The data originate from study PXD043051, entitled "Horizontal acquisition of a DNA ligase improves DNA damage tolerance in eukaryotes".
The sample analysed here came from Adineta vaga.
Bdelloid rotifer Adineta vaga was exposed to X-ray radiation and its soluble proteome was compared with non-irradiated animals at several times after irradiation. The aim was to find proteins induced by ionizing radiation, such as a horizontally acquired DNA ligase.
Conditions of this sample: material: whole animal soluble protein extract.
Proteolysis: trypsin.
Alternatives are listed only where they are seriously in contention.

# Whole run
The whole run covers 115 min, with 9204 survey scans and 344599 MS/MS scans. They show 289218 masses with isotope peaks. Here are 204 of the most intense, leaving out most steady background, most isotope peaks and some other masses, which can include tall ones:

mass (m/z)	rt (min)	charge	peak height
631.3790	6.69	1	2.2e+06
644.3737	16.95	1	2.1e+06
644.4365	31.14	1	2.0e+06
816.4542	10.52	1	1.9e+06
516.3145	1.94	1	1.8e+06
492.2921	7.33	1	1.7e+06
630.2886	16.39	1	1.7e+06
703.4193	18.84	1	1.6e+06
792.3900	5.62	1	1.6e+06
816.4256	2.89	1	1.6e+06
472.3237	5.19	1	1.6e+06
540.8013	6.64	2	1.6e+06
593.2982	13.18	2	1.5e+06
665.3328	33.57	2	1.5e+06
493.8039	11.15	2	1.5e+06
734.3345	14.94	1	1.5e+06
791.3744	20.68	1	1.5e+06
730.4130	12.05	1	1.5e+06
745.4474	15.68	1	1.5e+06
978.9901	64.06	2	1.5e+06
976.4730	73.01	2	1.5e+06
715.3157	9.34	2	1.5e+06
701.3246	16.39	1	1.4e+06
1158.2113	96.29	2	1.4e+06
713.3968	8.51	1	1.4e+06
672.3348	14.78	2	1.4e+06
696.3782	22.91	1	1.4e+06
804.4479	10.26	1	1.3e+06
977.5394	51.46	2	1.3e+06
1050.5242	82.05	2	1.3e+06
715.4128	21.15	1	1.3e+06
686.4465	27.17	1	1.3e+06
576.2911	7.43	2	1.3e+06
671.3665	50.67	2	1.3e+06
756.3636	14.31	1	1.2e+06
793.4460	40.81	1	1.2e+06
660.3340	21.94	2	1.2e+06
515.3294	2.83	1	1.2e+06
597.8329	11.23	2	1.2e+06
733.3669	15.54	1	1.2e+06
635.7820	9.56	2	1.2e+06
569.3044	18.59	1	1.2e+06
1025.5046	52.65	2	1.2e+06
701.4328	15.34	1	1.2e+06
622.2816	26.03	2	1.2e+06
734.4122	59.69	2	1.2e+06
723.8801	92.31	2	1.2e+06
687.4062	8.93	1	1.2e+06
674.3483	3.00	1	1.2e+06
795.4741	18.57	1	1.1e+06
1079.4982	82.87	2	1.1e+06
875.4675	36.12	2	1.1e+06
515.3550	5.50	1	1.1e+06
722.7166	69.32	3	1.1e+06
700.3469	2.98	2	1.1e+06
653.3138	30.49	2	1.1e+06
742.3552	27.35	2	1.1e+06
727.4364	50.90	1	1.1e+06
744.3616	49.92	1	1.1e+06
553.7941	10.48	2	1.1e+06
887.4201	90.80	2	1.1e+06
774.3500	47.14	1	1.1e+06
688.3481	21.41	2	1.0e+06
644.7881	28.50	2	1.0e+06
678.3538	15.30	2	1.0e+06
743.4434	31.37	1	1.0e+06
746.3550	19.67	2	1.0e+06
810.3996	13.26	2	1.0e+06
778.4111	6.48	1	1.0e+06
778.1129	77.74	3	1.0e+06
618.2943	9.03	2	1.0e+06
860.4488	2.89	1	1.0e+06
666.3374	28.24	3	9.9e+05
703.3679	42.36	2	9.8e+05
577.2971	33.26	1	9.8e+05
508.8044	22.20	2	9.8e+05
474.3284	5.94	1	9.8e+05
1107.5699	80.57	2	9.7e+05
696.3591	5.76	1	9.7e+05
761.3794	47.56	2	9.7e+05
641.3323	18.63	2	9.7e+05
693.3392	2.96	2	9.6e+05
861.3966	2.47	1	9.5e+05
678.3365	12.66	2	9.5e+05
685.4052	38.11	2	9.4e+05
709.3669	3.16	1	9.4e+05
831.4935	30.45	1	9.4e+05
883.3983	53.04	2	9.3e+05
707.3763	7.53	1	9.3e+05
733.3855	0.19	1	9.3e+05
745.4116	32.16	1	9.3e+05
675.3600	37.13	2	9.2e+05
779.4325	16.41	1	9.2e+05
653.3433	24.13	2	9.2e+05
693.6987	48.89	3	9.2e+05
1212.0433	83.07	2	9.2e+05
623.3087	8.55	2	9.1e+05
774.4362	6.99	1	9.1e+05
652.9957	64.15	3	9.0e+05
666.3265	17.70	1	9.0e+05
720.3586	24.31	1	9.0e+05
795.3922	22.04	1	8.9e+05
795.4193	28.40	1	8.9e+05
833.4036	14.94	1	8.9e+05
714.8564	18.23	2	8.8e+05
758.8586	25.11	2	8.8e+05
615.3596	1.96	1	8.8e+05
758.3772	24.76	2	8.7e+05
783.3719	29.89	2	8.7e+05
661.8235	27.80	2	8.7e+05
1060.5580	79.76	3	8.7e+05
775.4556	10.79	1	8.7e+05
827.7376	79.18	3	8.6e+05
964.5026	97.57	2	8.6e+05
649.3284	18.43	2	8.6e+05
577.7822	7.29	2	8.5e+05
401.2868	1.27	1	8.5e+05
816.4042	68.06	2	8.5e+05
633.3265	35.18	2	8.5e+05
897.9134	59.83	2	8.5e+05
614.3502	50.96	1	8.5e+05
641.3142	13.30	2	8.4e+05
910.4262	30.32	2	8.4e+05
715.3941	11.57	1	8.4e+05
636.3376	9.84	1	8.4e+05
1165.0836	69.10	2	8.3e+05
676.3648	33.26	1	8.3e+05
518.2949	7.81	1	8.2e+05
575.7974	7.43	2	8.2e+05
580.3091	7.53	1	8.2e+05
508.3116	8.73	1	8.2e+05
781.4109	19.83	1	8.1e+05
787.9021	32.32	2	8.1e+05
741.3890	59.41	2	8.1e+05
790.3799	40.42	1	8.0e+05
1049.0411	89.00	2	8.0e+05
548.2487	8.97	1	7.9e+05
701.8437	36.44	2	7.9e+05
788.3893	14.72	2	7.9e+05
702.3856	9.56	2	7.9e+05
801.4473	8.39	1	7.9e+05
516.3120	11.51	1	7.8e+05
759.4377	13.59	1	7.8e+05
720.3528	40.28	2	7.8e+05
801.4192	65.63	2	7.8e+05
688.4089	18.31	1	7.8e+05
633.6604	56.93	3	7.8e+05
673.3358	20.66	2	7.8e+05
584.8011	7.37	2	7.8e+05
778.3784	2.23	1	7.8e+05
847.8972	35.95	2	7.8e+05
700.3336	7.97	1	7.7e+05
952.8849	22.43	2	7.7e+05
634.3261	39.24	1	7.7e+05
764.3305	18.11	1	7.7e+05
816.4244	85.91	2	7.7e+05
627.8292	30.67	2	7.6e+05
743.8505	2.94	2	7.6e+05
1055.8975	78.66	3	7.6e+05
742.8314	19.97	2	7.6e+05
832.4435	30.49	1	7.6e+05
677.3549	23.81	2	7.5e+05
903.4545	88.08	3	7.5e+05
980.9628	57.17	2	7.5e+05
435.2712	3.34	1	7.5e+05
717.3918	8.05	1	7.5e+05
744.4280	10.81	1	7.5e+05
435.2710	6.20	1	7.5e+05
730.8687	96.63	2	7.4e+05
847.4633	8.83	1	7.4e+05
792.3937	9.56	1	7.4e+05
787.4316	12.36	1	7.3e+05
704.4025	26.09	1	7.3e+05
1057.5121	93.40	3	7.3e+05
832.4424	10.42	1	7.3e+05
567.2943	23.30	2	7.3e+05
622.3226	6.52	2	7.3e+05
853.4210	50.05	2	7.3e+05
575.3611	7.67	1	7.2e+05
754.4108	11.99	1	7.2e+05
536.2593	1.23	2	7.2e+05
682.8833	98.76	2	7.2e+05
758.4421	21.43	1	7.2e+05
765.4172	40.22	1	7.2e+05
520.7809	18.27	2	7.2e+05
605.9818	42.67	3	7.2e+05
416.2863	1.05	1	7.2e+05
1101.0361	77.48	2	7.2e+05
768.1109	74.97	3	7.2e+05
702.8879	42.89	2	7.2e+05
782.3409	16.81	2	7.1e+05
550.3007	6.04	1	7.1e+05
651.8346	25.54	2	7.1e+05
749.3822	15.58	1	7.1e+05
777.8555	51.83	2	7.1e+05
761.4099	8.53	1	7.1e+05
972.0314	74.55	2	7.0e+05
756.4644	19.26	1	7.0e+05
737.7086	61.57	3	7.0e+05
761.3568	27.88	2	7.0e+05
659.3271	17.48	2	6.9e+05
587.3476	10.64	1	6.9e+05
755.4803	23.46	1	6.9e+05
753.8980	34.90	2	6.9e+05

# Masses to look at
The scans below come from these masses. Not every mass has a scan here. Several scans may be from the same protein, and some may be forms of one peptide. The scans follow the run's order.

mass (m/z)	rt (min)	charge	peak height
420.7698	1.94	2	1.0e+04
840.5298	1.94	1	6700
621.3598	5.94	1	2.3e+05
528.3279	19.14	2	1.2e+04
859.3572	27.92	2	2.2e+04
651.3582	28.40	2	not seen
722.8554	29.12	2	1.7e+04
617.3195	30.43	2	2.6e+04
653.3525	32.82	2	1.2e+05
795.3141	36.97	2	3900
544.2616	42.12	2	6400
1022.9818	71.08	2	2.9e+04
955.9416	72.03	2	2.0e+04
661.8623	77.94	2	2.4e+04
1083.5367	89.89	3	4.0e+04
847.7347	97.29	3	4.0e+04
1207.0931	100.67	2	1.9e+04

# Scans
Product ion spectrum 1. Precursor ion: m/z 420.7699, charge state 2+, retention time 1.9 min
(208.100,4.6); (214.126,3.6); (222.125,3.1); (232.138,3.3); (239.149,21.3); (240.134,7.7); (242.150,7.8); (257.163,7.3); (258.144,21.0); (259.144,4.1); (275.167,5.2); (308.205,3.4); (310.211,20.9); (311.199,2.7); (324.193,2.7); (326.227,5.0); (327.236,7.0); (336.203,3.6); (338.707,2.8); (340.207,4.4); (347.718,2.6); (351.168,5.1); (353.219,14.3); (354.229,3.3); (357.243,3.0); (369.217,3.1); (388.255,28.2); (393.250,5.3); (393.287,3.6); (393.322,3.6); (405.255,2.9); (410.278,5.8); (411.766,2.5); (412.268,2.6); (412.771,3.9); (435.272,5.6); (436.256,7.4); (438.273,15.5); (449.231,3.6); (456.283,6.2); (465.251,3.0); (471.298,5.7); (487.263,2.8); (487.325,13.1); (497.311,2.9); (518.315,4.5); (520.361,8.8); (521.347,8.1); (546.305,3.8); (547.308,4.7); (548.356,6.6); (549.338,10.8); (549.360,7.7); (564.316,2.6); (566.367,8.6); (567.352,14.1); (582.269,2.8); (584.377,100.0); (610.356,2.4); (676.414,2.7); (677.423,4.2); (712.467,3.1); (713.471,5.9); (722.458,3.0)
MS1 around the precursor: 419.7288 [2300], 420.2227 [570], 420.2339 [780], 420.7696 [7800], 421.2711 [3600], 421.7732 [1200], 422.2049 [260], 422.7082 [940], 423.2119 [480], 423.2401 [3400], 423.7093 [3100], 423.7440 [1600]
Sequence: KQPVLQK
Assignment confidence: 0.85
Protein: MGS-like domain-containing protein (OKA104_LOCUS30649, A0A819PIA7, Adineta steineri)
Fragment ions:
* 584.38 = y5
* 388.26 = y3
* 239.15 = b2-H2O
* 258.14 = y2-NH3
* 310.21 = PVL internal
* 438.27 = QPVL internal
* 567.35 = y5-NH3
* 487.33 = y4
* 549.34 = b5-NH3
* 566.37 = b5
* 242.15 = LQ internal
* 240.13 = b2-NH3
* 436.26 = b4-NH3
* 257.16 = b2
* 548.36 = b5-H2O
* 435.27 = b4-H2O
* 336.20 = b3-H2O
* 338.71 = b6-H2O++
* 676.41 = b6-H2O
* 347.72 = b6++
* 412.27 = prec-H2O++ M+1
* 411.77 = prec-H2O++

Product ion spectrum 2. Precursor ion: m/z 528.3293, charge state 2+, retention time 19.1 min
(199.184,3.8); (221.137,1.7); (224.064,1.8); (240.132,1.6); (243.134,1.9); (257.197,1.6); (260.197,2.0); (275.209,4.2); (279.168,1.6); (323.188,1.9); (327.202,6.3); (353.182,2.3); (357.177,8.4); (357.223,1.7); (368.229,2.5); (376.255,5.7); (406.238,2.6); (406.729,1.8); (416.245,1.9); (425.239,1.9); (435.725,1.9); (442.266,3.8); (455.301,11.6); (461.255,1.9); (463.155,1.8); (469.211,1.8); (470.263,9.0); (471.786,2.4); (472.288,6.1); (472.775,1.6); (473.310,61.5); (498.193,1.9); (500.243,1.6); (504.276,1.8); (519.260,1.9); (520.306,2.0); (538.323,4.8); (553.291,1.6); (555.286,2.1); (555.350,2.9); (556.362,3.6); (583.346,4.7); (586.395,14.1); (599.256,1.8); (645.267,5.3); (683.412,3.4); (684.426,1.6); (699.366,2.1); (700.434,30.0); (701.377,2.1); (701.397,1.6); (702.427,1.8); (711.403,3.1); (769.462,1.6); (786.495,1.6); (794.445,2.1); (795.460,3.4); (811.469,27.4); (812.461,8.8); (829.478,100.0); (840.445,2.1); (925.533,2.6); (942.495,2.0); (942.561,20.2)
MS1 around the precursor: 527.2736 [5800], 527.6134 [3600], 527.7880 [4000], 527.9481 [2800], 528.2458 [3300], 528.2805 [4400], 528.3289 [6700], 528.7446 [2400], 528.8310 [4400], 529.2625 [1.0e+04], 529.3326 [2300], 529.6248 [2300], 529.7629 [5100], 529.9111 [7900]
Sequence: LIENIPTKK
Assignment confidence: 0.99
Protein: a variant or close relative of RNA-binding protein 25 (EDS130_LOCUS18086, A0A814LFC8, Adineta ricciae)
Fragment ions:
* 829.48 = y7
* 473.31 = y4
* 700.43 = y6
* 811.47 = y7-H2O
* 942.56 = y8
* 586.40 = y5
* 455.30 = y4-H2O
* 470.26 = b4
* 812.46 = y7-NH3
* 357.18 = IEN internal
* 327.20 = PTK internal
* 376.26 = y3
* 583.35 = b5
* 275.21 = y2
* 442.27 = a4
* 199.18 = a2
* 683.41 = y6-NH3
* 555.35 = a5
* 406.24 = y7-H2O++
* 925.53 = y8-NH3
* 471.79 = y8++
* 243.13 = IE internal
* 406.73 = y7-NH3++
* 257.20 = y2-H2O

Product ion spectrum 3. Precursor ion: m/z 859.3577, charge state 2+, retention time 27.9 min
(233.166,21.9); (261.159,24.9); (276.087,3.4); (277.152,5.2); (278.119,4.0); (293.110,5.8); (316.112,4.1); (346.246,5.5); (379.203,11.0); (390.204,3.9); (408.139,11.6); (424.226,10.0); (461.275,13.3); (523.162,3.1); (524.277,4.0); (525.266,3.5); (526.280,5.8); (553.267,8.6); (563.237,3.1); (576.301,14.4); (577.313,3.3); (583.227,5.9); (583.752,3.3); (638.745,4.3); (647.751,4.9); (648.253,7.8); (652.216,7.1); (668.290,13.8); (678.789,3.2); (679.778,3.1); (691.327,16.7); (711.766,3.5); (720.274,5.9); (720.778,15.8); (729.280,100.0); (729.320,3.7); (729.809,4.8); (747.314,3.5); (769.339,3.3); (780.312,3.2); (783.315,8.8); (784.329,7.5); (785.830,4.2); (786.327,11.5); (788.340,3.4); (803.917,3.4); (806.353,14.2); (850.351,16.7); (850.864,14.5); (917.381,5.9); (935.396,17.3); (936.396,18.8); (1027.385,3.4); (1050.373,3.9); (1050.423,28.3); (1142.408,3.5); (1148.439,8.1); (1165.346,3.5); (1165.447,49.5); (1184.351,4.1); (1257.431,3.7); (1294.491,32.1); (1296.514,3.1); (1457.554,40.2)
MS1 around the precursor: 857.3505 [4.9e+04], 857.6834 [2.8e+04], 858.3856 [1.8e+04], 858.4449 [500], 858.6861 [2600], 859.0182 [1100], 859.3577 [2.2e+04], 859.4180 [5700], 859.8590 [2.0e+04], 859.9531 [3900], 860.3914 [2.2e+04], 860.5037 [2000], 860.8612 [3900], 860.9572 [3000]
Sequence: FIYEEDDDDEDGKK
Assignment confidence: 0.65
Runners-up: FIYEDEDDDEDGKK (0.35)
The peaks leave doubt about the order of one residue pair.
Protein: RNA-binding protein 25 (EDS130_LOCUS18086, A0A814LFC8, Adineta ricciae), if the peptide is right
Fragment ions (top candidate):
* 729.28 = y12++
* 1165.45 = y10
* 1457.55 = y12
* 1294.49 = y11
* 261.16 = b2
* 233.17 = a2
* 691.33 = y6
* 850.35 = prec-H2O++
* 576.30 = y5
* 806.35 = y7
* 424.23 = b3
* 553.27 = b4
* 648.25 = y11++ M+1
* 583.23 = y10++
* 720.27 = y12-H2O++
* 277.15 = IY internal
* 647.75 = y11++
* 638.75 = y11-H2O++
* 785.83 = y13++
* 1142.41 = b9
* 788.34 = y7-H2O
* 1027.39 = b8

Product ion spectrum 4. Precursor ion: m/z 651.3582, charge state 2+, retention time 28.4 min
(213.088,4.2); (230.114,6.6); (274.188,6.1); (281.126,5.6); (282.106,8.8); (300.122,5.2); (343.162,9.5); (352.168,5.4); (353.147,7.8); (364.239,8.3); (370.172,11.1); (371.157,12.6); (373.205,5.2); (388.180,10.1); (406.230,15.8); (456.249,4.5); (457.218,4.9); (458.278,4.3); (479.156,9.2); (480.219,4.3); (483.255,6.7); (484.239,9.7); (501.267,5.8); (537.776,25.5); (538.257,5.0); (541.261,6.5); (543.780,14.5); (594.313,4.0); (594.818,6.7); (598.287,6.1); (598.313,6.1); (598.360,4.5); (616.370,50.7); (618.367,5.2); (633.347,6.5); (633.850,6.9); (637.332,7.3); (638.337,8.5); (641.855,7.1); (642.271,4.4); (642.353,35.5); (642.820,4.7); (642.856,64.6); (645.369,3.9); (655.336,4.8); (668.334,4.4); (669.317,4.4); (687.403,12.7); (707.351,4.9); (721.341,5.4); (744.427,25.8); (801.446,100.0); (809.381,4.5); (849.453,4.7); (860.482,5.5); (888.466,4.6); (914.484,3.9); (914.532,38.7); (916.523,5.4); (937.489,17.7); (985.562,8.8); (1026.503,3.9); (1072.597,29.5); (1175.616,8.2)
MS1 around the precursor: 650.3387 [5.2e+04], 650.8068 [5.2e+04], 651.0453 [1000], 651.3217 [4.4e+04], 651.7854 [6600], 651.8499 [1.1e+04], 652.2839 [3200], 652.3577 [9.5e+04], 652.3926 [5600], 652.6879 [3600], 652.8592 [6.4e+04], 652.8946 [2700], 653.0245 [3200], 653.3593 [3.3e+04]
Sequence: QTSALGGAPITGTK
Assignment confidence: 0.99
Protein: RNA-binding protein 25 (EDS130_LOCUS18086, A0A814LFC8, Adineta ricciae)
Fragment ions:
* 801.45 = y9
* 616.37 = y6
* 914.53 = y10
* 642.35 = prec-H2O++
* 1072.60 = y12
* 744.43 = y8
* 406.23 = y4
* 687.40 = y7
* 371.16 = b4-NH3
* 370.17 = b4-H2O
* 388.18 = b4
* 484.24 = b5-NH3
* 985.56 = y11
* 483.26 = b5-H2O
* 230.11 = b2
* 541.26 = b6-NH3
* 598.29 = b7-NH3
* 501.27 = b5
* 373.21 = TSAL internal
* 300.12 = b3-NH3
* 598.36 = y6-H2O
* 668.33 = b8-H2O
* 669.32 = b8-NH3
* 213.09 = b2-NH3

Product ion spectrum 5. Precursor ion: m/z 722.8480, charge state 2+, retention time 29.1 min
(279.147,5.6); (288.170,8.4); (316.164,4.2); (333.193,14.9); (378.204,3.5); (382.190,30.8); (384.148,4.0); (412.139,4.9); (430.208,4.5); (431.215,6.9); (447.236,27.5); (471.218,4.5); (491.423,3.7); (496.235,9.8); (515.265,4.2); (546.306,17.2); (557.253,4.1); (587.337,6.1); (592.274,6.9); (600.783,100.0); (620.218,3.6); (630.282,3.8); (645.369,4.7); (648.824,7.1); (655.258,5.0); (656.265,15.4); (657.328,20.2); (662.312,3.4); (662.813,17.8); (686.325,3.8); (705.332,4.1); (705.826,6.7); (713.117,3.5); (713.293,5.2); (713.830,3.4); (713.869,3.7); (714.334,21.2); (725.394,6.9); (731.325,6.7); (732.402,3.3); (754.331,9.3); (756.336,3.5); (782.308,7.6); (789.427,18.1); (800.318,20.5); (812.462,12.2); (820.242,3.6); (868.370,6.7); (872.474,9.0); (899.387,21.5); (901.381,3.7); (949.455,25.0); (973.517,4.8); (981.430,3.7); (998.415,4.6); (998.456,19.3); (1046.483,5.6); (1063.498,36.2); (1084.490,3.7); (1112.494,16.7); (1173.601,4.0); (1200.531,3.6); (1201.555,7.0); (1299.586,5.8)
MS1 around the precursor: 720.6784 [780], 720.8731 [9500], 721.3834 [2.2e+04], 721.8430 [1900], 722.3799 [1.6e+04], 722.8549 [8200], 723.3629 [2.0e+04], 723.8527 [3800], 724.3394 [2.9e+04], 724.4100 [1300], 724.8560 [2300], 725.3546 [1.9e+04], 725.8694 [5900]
Sequence: MLHNC[Carbamidomethyl]GSVVNWK
Assignment confidence: 0.99
Protein: RNA-binding protein 25 (EDS130_LOCUS18086, A0A814LFC8, Adineta ricciae)
Fragment ions:
* 600.78 = y10++
* 1063.50 = y9
* 382.19 = b3
* 447.24 = y3
* 949.46 = y8
* 899.39 = b8
* 714.33 = prec-NH3++
* 800.32 = b7
* 657.33 = y11++
* 998.46 = b9
* 789.43 = y7
* 546.31 = y4
* 1112.49 = b10
* 656.27 = b5
* 333.19 = y2
* 496.24 = b4
* 782.31 = b7-H2O
* 592.27 = y10-NH3++
* 1046.48 = y9-NH3
* 713.29 = b6
* 412.14 = HNC[Carbamidomethyl] internal
* 645.37 = y5
* 430.21 = y3-NH3
* 316.16 = y2-NH3
* 981.43 = b9-NH3
* 713.83 = prec-H2O++
* 732.40 = y6

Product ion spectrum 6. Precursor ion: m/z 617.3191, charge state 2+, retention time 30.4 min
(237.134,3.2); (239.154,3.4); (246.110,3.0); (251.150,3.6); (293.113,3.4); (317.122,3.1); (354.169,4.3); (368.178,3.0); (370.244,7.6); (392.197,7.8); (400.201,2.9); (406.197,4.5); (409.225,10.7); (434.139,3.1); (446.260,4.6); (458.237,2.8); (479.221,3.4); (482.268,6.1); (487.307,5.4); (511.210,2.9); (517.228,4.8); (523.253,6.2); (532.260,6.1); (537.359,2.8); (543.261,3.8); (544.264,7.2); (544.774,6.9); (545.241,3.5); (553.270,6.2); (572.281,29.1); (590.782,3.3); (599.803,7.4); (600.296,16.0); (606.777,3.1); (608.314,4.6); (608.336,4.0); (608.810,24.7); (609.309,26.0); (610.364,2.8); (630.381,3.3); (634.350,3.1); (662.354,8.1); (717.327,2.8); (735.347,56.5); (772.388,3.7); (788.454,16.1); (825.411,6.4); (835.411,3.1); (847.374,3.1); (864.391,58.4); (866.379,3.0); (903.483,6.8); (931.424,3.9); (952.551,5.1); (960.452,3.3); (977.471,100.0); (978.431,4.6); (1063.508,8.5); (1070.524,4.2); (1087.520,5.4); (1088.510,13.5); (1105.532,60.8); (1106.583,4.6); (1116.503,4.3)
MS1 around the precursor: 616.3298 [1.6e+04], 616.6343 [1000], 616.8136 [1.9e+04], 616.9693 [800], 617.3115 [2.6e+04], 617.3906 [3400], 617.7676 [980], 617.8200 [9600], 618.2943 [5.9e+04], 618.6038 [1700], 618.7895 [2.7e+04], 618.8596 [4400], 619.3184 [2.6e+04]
Sequence: KQLEYYFSR
Assignment confidence: 0.99
Protein: HTH La-type RNA-binding domain-containing protein (OKA104_LOCUS14230, A0A818WQ30, Adineta steineri)
Fragment ions:
* 977.47 = y7
* 1105.53 = y8
* 864.39 = y6
* 735.35 = y5
* 572.28 = y4
* 609.31 = prec-NH3++ M+1
* 608.81 = prec-NH3++
* 1088.51 = y8-NH3
* 409.23 = y3
* 662.35 = b5
* 392.20 = y3-NH3
* 370.24 = b3
* 544.26 = y8-H2O++
* 825.41 = b6
* 553.27 = y8++
* 482.27 = b4-NH3
* 1087.52 = y8-H2O
* 608.31 = prec-H2O++
* 406.20 = LEY internal
* 293.11 = EY internal
* 239.15 = b2-H2O
* 960.45 = y7-NH3
* 847.37 = y6-NH3
* 368.18 = y5++
* 717.33 = y5-H2O

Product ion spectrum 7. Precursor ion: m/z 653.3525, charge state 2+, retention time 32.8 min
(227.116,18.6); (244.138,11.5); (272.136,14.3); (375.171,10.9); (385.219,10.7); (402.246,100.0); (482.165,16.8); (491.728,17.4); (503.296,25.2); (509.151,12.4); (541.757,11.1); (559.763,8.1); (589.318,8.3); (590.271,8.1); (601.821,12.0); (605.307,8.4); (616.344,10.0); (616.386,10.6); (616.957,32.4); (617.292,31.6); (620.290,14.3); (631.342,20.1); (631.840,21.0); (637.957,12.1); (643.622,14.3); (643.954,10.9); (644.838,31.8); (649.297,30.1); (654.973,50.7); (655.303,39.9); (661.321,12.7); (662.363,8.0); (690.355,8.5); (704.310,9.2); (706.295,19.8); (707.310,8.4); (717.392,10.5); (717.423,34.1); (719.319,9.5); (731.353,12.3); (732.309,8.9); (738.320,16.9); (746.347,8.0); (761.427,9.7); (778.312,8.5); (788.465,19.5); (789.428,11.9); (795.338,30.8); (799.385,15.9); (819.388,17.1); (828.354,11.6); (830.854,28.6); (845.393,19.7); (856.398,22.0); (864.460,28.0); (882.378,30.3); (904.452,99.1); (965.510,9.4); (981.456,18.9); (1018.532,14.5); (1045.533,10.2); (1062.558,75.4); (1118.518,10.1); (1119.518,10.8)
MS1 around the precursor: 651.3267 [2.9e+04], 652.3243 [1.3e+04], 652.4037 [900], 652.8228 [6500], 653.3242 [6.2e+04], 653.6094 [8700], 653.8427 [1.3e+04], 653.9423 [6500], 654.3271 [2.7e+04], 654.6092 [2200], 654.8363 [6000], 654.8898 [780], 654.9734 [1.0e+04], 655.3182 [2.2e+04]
Sequence: SRPTFTVDINR
Assignment confidence: 0.99
Protein: Complement component 1 Q subcomponent-binding protein, mitochondrial (IZO911_LOCUS41296, A0A815N513, Adineta steineri)
Fragment ions:
* 402.25 = y3
* 904.45 = b8
* 1062.56 = y9
* 644.84 = prec-NH3++
* 864.46 = y7
* 227.12 = b2-NH3
* 272.14 = y2-NH3
* 661.32 = PTFTVD internal
* 789.43 = b7
* 244.14 = b2
* 385.22 = y3-NH3
* 717.39 = y6
* 1045.53 = y9-NH3
* 616.34 = y5
* 965.51 = y8
* 690.36 = b6
* 589.32 = b5
* 662.36 = a6

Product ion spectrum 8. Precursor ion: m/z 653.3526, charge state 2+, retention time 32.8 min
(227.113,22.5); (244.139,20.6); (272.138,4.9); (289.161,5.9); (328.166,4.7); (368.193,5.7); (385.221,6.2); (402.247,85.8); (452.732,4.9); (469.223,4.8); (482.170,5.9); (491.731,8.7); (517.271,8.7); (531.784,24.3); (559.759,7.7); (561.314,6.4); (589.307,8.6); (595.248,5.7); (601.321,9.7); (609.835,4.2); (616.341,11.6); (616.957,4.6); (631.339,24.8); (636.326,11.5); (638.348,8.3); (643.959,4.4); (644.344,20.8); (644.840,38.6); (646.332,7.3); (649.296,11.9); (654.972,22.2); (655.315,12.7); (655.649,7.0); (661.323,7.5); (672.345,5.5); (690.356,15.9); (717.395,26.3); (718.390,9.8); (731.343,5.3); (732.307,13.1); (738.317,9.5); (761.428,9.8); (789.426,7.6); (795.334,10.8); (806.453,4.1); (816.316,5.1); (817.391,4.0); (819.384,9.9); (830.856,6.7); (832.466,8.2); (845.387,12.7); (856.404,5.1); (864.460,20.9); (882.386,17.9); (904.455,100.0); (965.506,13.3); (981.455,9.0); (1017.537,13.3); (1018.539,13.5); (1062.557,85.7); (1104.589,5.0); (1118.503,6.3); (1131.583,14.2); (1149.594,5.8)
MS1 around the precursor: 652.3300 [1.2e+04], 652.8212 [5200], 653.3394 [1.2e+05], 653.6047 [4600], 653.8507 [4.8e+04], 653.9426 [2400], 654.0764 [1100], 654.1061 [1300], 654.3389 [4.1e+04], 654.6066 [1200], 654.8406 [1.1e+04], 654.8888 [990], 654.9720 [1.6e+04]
Same precursor as scan 7 and at about the same time. Recurring here: that scan's b7, b8, y3, y5, y6, y7, y8 and y9.
Sequence: SRPTFTVDINR
Assignment confidence: 0.99
Protein: Complement component 1 Q subcomponent-binding protein, mitochondrial (IZO911_LOCUS41296, A0A815N513, Adineta steineri)
Fragment ions:
* 904.46 = b8
* 402.25 = y3
* 1062.56 = y9
* 644.84 = prec-NH3++
* 717.40 = y6
* 531.78 = y9++
* 227.11 = b2-NH3
* 864.46 = y7
* 644.34 = prec-H2O++
* 244.14 = b2
* 690.36 = b6
* 1131.58 = b10
* 1018.54 = b9 M+1
* 1017.54 = b9
* 965.51 = y8
* 616.34 = y5
* 761.43 = a7
* 601.32 = y10-NH3++
* 517.27 = y4
* 589.31 = b5
* 789.43 = b7
* 661.32 = PTFTVD internal
* 561.31 = a5
* 385.22 = y3-NH3
* 289.16 = y2
* 672.35 = b6-H2O
* 452.73 = b8++
* 272.14 = y2-NH3
* 609.84 = y10++

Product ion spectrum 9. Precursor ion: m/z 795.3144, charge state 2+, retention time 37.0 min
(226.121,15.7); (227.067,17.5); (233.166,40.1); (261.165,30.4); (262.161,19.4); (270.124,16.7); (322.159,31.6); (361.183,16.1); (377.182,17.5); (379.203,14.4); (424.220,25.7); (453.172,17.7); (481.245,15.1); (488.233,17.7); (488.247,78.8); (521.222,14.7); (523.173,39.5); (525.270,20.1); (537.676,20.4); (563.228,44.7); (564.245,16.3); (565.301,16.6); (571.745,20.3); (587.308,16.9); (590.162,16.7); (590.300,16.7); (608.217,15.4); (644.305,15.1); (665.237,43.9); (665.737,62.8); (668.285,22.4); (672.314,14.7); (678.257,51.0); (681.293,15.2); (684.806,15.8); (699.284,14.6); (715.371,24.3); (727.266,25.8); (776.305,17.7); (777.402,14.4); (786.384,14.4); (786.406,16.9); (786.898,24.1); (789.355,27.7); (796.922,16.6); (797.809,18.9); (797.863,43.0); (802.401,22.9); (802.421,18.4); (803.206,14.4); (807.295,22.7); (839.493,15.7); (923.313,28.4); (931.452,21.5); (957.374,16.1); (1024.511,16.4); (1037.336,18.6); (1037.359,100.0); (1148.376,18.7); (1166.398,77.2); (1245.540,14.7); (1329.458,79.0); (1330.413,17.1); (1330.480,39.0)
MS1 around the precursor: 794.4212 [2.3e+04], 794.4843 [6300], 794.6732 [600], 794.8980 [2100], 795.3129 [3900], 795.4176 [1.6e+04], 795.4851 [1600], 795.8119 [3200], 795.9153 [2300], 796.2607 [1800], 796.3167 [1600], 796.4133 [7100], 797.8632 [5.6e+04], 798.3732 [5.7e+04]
Sequence: FIYEEDDDDEDGK
Assignment confidence: 0.75
Protein: RNA-binding protein 25 (EDS130_LOCUS18086, A0A814LFC8, Adineta ricciae), if the peptide is right
Fragment ions:
* 1037.36 = y9
* 1329.46 = y11
* 1166.40 = y10
* 665.74 = y11++ M+1
* 678.26 = y6
* 563.23 = y5
* 665.24 = y11++
* 233.17 = a2
* 261.17 = b2
* 424.22 = b3
* 1148.38 = y10-H2O

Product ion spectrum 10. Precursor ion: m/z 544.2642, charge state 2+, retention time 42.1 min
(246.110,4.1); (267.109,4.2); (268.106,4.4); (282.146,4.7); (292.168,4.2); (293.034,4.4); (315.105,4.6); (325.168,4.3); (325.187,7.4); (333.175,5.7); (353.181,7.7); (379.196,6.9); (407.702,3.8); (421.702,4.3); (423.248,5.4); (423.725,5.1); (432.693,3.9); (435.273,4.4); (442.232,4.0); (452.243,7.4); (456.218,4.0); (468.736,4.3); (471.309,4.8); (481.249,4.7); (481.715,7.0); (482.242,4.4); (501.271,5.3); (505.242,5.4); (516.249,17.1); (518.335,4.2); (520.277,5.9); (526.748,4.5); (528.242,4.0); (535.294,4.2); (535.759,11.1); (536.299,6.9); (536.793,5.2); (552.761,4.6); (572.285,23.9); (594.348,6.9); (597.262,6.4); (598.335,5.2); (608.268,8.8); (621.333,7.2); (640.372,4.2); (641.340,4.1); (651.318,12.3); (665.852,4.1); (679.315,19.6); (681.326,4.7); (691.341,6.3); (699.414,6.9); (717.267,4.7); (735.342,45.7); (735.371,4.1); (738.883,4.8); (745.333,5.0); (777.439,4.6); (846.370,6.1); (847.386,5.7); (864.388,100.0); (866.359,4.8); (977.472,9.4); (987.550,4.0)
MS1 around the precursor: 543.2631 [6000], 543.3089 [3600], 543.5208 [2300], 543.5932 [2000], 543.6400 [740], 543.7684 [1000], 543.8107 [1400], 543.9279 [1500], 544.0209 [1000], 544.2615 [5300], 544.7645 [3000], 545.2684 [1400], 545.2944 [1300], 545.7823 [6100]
Sequence: unknown

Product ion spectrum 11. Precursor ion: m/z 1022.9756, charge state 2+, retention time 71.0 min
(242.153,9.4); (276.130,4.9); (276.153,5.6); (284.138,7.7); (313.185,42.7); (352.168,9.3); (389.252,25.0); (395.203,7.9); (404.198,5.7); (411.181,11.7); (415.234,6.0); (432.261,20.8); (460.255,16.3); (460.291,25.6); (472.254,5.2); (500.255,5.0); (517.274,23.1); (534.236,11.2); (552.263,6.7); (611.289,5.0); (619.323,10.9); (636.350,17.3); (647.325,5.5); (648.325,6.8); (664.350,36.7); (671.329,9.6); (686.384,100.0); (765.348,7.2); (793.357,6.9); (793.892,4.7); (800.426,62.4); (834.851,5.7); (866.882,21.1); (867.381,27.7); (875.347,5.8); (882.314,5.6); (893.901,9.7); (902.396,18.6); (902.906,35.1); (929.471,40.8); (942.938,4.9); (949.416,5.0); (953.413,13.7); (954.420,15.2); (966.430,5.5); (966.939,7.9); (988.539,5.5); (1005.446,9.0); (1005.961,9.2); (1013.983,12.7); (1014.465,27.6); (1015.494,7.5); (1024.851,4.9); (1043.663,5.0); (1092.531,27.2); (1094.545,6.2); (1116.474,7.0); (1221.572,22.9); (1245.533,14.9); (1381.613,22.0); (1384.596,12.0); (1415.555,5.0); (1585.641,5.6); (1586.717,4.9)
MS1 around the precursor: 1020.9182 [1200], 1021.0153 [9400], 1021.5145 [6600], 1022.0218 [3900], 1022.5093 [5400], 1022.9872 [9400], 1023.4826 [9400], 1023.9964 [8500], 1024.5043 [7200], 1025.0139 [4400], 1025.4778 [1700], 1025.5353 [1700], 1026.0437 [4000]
Sequence: LQAFGFC[Carbamidomethyl]EYENPE[Methyl]GTLR
Assignment confidence: 0.70
Runners-up: LQAFGFC[Carbamidomethyl]EYENPEGTLR[Methyl] (0.15)
Localization is not certain.
Protein: RNA-binding protein 25 (EDS130_LOCUS18086, A0A814LFC8, Adineta ricciae)
Fragment ions (top candidate):
* 686.38 = y6
* 800.43 = y7
* 313.19 = b3
* 929.47 = y8
* 664.35 = b6
* 902.91 = y15++ M+1
* 867.38 = y14++ M+1
* 1014.47 = prec-NH3++
* 1092.53 = y9
* 389.25 = y3
* 517.27 = b5
* 1221.57 = y10
* 1381.61 = y11
* 866.88 = y14++
* 432.26 = a4
* 902.40 = y15++
* 636.35 = a6
* 460.26 = b4
* 954.42 = b8 M+1
* 1245.53 = b10
* 953.41 = b8
* 1013.98 = prec-H2O++
* 893.90 = y15-NH3++
* 242.15 = b2
* 352.17 = FGF internal
* 966.94 = y16++ M+1
* 1116.47 = b9
* 793.36 = y13++
* 647.33 = b6-NH3
* 966.43 = y16++
* 500.26 = b5-NH3
* 611.29 = y10++

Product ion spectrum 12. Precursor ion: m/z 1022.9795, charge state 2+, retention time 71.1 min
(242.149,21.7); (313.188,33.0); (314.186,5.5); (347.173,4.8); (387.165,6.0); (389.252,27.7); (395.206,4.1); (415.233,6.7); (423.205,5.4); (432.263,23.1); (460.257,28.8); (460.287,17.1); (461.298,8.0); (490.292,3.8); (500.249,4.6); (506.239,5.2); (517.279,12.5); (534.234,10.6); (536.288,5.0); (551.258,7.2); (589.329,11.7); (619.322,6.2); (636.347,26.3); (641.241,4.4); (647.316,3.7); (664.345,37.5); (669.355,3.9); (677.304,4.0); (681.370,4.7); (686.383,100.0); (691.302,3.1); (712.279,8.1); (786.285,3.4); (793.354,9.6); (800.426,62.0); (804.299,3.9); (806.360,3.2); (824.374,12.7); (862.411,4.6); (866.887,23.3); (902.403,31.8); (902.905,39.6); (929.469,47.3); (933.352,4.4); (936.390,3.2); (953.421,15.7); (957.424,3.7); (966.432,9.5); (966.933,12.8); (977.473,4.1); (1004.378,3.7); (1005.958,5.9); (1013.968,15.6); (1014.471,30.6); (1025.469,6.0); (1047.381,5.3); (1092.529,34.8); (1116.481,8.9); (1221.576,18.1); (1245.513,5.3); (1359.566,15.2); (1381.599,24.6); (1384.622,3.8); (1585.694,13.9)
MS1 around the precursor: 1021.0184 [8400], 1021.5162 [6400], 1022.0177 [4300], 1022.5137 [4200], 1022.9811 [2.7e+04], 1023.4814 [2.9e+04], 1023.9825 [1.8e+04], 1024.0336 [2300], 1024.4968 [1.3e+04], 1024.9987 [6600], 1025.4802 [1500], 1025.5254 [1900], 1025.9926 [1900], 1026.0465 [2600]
Sequence: LQAFGFC[Carbamidomethyl]EYENPE[Methyl]GTLR
Assignment confidence: 0.45
Runners-up: LQAFGFC[Carbamidomethyl]EYENPEGTLR[Methyl] (0.35)
Localization is not certain.
Protein: RNA-binding protein 25 (EDS130_LOCUS18086, A0A814LFC8, Adineta ricciae)
Fragment ions (top candidate):
* 686.38 = y6
* 800.43 = y7
* 929.47 = y8
* 902.91 = y15++ M+1
* 664.35 = b6
* 1092.53 = y9
* 313.19 = b3
* 902.40 = y15++
* 1014.47 = prec-NH3++
* 460.26 = b4
* 389.25 = y3
* 636.35 = a6
* 1381.60 = y11
* 866.89 = y14++
* 432.26 = a4
* 242.15 = b2
* 1221.58 = y10
* 953.42 = b8
* 1013.97 = prec-H2O++
* 1359.57 = b11
* 1585.69 = y13
* 966.93 = y16++ M+1
* 824.37 = b7
* 517.28 = b5
* 589.33 = y5
* 793.35 = y13++
* 966.43 = y16++
* 1116.48 = b9
* 423.21 = AFGF internal
* 1245.51 = b10
* 347.17 = QAF internal
* 500.25 = b5-NH3
* 669.36 = y6-NH3
* 647.32 = b6-NH3
* 957.42 = y16-H2O++
* 806.36 = b7-H2O
* 936.39 = b8-NH3
* 691.30 = y11++

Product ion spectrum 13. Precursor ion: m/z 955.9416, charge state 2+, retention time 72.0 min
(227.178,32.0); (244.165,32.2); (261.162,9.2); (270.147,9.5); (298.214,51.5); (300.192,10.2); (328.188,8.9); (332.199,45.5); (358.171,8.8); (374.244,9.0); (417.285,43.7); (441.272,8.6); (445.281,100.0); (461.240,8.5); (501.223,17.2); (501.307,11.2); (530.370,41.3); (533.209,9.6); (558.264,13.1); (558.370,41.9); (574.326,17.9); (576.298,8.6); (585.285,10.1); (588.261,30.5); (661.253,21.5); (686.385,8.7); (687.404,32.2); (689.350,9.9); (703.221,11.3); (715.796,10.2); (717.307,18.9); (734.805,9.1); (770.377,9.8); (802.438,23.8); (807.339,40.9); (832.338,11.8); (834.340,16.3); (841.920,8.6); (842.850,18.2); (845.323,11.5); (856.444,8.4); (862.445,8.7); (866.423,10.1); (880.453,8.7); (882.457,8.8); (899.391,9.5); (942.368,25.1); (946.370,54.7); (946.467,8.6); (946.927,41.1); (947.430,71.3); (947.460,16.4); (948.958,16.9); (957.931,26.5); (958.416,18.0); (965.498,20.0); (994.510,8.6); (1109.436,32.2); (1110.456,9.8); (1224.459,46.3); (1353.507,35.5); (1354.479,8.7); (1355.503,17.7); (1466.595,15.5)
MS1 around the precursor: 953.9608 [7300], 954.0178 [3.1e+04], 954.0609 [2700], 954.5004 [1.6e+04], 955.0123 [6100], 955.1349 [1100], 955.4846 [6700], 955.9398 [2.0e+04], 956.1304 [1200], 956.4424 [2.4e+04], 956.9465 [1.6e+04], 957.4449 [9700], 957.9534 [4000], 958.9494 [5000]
Sequence: LLAFLEDYNDENDDPK
Assignment confidence: 0.99
Protein: a variant or close relative of RNA-binding protein 25 (EDS130_LOCUS18086, A0A814LFC8, Adineta ricciae)
Fragment ions:
* 445.28 = b4
* 947.43 = prec-NH3++
* 946.37 = y8
* 298.21 = b3
* 1224.46 = y10
* 332.20 = LAF internal
* 417.29 = a4
* 558.37 = b5
* 530.37 = a5
* 946.93 = prec-H2O++
* 807.34 = y13++
* 1353.51 = y11
* 1109.44 = y9
* 244.17 = y2
* 687.40 = b6
* 227.18 = b2
* 588.26 = y5
* 802.44 = b7
* 965.50 = b8
* 717.31 = y6
* 842.85 = y14++
* 834.34 = y14-NH3++
* 1466.60 = y12
* 832.34 = y7
* 899.39 = y15++
* 261.16 = FL internal
* 461.24 = AFLE internal

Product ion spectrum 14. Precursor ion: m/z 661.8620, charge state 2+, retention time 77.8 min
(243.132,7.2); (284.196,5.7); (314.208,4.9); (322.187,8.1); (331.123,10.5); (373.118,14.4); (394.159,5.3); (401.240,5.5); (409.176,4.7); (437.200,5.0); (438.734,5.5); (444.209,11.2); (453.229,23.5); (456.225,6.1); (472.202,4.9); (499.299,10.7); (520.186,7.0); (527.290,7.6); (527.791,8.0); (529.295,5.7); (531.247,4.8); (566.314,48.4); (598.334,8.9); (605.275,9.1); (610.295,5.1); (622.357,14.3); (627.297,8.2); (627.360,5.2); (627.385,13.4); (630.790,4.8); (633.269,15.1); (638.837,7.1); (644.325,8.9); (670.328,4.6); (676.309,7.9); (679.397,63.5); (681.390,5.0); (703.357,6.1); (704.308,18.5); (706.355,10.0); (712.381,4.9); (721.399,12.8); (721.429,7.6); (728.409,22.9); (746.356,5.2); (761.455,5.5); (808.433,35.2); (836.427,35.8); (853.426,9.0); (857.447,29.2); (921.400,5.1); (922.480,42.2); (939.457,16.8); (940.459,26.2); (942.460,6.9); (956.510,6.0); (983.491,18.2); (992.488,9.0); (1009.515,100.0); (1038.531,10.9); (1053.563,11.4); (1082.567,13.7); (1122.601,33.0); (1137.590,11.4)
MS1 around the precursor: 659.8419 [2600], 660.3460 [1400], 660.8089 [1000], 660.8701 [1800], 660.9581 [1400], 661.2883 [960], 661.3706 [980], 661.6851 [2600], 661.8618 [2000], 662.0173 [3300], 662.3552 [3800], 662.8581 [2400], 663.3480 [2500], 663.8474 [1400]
Sequence: SLISNEILMFR
Assignment confidence: 0.99
Protein: a variant or close relative of RNA-binding protein 25 (EDS130_LOCUS18086, A0A814LFC8, Adineta ricciae)
Fragment ions:
* 1009.52 = y8
* 679.40 = y5
* 566.31 = y4
* 922.48 = y7
* 808.43 = y6
* 1122.60 = y9
* 453.23 = y3
* 444.21 = ISNE internal
* 331.12 = SNE internal
* 992.49 = y8-NH3
* 644.33 = b6
* 627.30 = b6-NH3
* 322.19 = y2
* 401.24 = b4
* 314.21 = b3
Probable co-eluting peptide: LEVFDFNLATR (2+, m/z 662.85): b2 243.13, y6 721.40, y7 836.43, y8 983.49, y9 1082.57

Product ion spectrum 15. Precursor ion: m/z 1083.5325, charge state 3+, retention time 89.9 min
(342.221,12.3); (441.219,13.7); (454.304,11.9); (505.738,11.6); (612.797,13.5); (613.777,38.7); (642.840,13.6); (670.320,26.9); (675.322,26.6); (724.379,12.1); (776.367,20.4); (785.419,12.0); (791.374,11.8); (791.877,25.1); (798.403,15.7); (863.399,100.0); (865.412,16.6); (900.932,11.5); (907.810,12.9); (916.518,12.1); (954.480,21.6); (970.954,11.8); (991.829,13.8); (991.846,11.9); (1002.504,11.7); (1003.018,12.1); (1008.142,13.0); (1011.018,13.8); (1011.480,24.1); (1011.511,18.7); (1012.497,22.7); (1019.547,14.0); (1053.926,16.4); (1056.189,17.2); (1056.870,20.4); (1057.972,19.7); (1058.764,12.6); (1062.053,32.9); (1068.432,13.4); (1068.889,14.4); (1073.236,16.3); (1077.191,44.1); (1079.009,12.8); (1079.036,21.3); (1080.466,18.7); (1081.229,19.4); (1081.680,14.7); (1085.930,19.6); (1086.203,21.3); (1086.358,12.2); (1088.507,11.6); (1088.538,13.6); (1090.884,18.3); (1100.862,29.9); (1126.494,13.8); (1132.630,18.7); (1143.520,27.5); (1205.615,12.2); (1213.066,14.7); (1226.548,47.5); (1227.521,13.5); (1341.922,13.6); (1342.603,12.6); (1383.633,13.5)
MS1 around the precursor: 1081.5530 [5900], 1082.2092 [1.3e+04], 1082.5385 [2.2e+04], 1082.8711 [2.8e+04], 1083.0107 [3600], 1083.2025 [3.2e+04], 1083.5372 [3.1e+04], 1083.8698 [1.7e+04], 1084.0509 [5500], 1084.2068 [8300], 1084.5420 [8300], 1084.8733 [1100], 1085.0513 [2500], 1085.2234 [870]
Sequence: LLNILEEHGIGEEFANQLIDHSTAYEHR
Assignment confidence: 0.90
Protein: Complement component 1 Q subcomponent-binding protein, mitochondrial (IZO911_LOCUS41296, A0A815N513, Adineta steineri)
Fragment ions:
* 863.40 = y7
* 675.32 = y5
* 954.48 = b17++
* 776.37 = y6
* 1011.51 = b18++ M+1
* 1132.63 = b10
* 1019.55 = b9
* 1011.02 = b18++
* 441.22 = y3
* 1008.14 = y26+++
* 724.38 = b13++
* 454.30 = b4
* 1002.50 = b18-NH3++

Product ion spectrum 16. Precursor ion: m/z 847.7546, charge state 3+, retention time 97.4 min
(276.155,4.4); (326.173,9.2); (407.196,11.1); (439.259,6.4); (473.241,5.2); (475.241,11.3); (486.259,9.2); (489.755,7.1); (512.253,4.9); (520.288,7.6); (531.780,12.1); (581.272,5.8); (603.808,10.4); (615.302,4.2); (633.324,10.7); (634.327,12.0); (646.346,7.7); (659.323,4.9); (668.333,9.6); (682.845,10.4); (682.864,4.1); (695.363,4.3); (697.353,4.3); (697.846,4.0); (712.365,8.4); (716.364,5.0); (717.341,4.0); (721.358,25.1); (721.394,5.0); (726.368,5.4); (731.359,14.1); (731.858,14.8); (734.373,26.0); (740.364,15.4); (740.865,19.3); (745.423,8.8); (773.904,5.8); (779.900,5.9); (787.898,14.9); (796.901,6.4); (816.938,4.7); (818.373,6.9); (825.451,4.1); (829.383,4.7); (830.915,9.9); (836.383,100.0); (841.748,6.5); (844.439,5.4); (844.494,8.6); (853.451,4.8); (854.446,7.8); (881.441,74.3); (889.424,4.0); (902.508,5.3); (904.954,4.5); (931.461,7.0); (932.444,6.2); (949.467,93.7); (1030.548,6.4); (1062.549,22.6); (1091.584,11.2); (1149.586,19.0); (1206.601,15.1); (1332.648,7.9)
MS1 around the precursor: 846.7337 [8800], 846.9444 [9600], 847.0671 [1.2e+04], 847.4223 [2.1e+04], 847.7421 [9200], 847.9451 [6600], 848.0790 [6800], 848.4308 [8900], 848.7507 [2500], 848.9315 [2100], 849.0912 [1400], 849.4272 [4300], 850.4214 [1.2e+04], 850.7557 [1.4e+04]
Sequence: KEDLFTFPLDWSLLDSNLMEK
Assignment confidence: 0.99
Protein: RNA-binding protein 25 (EDS130_LOCUS18086, A0A814LFC8, Adineta ricciae)
Fragment ions:
* 836.38 = y7
* 949.47 = y8
* 881.44 = b7
* 734.37 = b6
* 721.36 = y6
* 1062.55 = y9
* 740.87 = b12++ M+1
* 1149.59 = y10
* 740.36 = b12++
* 1206.60 = b10
* 787.90 = b13-H2O++
* 731.86 = b12-NH3++
* 731.36 = b12-H2O++
* 531.78 = y9++
* 634.33 = y5
* 475.24 = y8++
* 1091.58 = b9
* 407.20 = y3
* 633.32 = b5
* 603.81 = b10++
* 830.92 = y14++
* 668.33 = y11++
* 486.26 = b4
* 326.17 = PLD internal
* 712.37 = PLDWSL internal
* 520.29 = y4
* 489.76 = b8++
* 931.46 = y8-H2O
* 818.37 = y7-H2O
* 841.75 = prec-H2O+++
* 796.90 = b13++
* 932.44 = y8-NH3
* 844.44 = b14-H2O++
* 473.24 = FPLD internal
* 716.36 = b6-H2O
* 659.32 = y11-H2O++
* 512.25 = PLDW internal
* 853.45 = b14++
* 276.16 = y2
* 615.30 = b5-H2O
* 717.34 = b6-NH3

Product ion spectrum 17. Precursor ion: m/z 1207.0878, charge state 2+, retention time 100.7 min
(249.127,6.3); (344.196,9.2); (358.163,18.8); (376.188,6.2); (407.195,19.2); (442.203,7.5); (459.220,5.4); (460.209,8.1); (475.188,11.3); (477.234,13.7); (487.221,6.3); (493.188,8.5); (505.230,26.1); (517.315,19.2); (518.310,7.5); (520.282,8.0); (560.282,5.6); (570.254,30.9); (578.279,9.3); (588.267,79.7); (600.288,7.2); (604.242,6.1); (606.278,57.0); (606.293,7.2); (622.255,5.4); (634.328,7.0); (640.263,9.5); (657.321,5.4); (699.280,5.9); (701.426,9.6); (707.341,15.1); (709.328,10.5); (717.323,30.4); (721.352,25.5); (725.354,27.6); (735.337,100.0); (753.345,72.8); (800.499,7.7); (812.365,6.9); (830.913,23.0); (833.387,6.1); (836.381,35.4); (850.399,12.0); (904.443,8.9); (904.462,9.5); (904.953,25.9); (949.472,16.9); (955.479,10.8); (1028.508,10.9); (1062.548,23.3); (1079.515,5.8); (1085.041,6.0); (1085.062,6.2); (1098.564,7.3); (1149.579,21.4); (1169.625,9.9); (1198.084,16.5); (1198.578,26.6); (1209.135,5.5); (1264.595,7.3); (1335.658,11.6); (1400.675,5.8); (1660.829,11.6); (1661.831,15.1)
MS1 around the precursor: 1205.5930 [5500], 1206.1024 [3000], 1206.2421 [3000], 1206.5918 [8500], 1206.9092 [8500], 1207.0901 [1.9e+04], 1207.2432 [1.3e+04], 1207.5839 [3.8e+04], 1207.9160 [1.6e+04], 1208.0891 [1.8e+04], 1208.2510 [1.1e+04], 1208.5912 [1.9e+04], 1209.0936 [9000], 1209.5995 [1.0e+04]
Compared with scan 16, the neutral mass is about 128.08 Da lighter. Shared peaks include scan 16's y4, y5, y6, y7, y8, y9, y10 and y14++. Moved by the same mass: scan 16's b5 to 505.23 (b4 here), b6 to 606.28 (b5 here), b7 to 753.35 (b6 here).
Sequence: EDLFTFPLDWSLLDSNLMEK
Assignment confidence: 0.99
Protein: RNA-binding protein 25 (EDS130_LOCUS18086, A0A814LFC8, Adineta ricciae)
Fragment ions:
* 735.34 = b6-H2O
* 588.27 = b5-H2O
* 753.35 = b6
* 606.28 = b5
* 836.38 = y7
* 725.35 = a6
* 1198.58 = prec-NH3++
* 505.23 = b4
* 721.35 = y6
* 1062.55 = y9
* 830.91 = y14++
* 1149.58 = y10
* 407.20 = y3
* 358.16 = b3
* 949.47 = y8
* 1198.08 = prec-H2O++
* 1661.83 = y14 M+1
* 477.23 = a4
* 850.40 = b7
* 1335.66 = y11
* 1660.83 = y14
* 1028.51 = y17++
* 578.28 = a5
* 904.44 = y15++
* 520.28 = y4
* 1264.60 = b10
* 634.33 = y5
* 487.22 = b4-H2O
* 1085.04 = y18++
Probable co-eluting peptide: FVEC[Carbamidomethyl]YIAEQNMVQVAIGIATR (2+, m/z 1206.59): b3 376.19, b5 699.28, y7 701.43, y8 800.50, b6 812.37

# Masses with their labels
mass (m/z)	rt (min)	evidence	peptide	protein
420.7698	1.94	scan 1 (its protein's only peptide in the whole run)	KQPVLQK	MGS-like domain-containing protein (A0A819PIA7) (rests on one peptide)
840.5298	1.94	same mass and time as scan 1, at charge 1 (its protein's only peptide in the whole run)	KQPVLQK	MGS-like domain-containing protein (A0A819PIA7) (rests on one peptide)
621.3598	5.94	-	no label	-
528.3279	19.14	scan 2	LIENIPTKK	a variant or close relative of RNA-binding protein 25 (A0A814LFC8)
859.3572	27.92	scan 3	FIYEEDDDDEDGKK (uncertain)	RNA-binding protein 25 (A0A814LFC8), if the peptide is right
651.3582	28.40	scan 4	QTSALGGAPITGTK	RNA-binding protein 25 (A0A814LFC8)
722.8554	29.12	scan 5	MLHNC[Carbamidomethyl]GSVVNWK	RNA-binding protein 25 (A0A814LFC8)
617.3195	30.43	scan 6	KQLEYYFSR	HTH La-type RNA-binding domain-containing protein (A0A818WQ30)
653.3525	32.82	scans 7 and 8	SRPTFTVDINR	Complement component 1 Q subcomponent-binding protein, mitochondrial (A0A815N513)
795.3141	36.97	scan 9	FIYEEDDDDEDGK (uncertain)	RNA-binding protein 25 (A0A814LFC8), if the peptide is right
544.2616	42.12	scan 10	no label	-
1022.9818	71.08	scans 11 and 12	LQAFGFC[Carbamidomethyl]EYENPE[Methyl]GTLR (site uncertain)	RNA-binding protein 25 (A0A814LFC8)
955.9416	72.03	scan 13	LLAFLEDYNDENDDPK	a variant or close relative of RNA-binding protein 25 (A0A814LFC8)
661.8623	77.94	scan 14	SLISNEILMFR	a variant or close relative of RNA-binding protein 25 (A0A814LFC8)
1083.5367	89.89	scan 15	LLNILEEHGIGEEFANQLIDHSTAYEHR	Complement component 1 Q subcomponent-binding protein, mitochondrial (A0A815N513)
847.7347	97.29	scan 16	KEDLFTFPLDWSLLDSNLMEK	RNA-binding protein 25 (A0A814LFC8)
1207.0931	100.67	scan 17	EDLFTFPLDWSLLDSNLMEK	RNA-binding protein 25 (A0A814LFC8)

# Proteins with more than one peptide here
- Scans 2, 4, 5, 11, 12, 13, 14, 16 and 17: 8 peptides of RNA-binding protein 25 (EDS130_LOCUS18086, A0A814LFC8, Adineta ricciae) or of its close relatives. Scans 3 and 9 may belong here too.
- Scans 7, 8 and 15: 2 peptides of Complement component 1 Q subcomponent-binding protein, mitochondrial (IZO911_LOCUS41296, A0A815N513, Adineta steineri). These scans cover residues 147-157 and 227-254 of its 269 residues.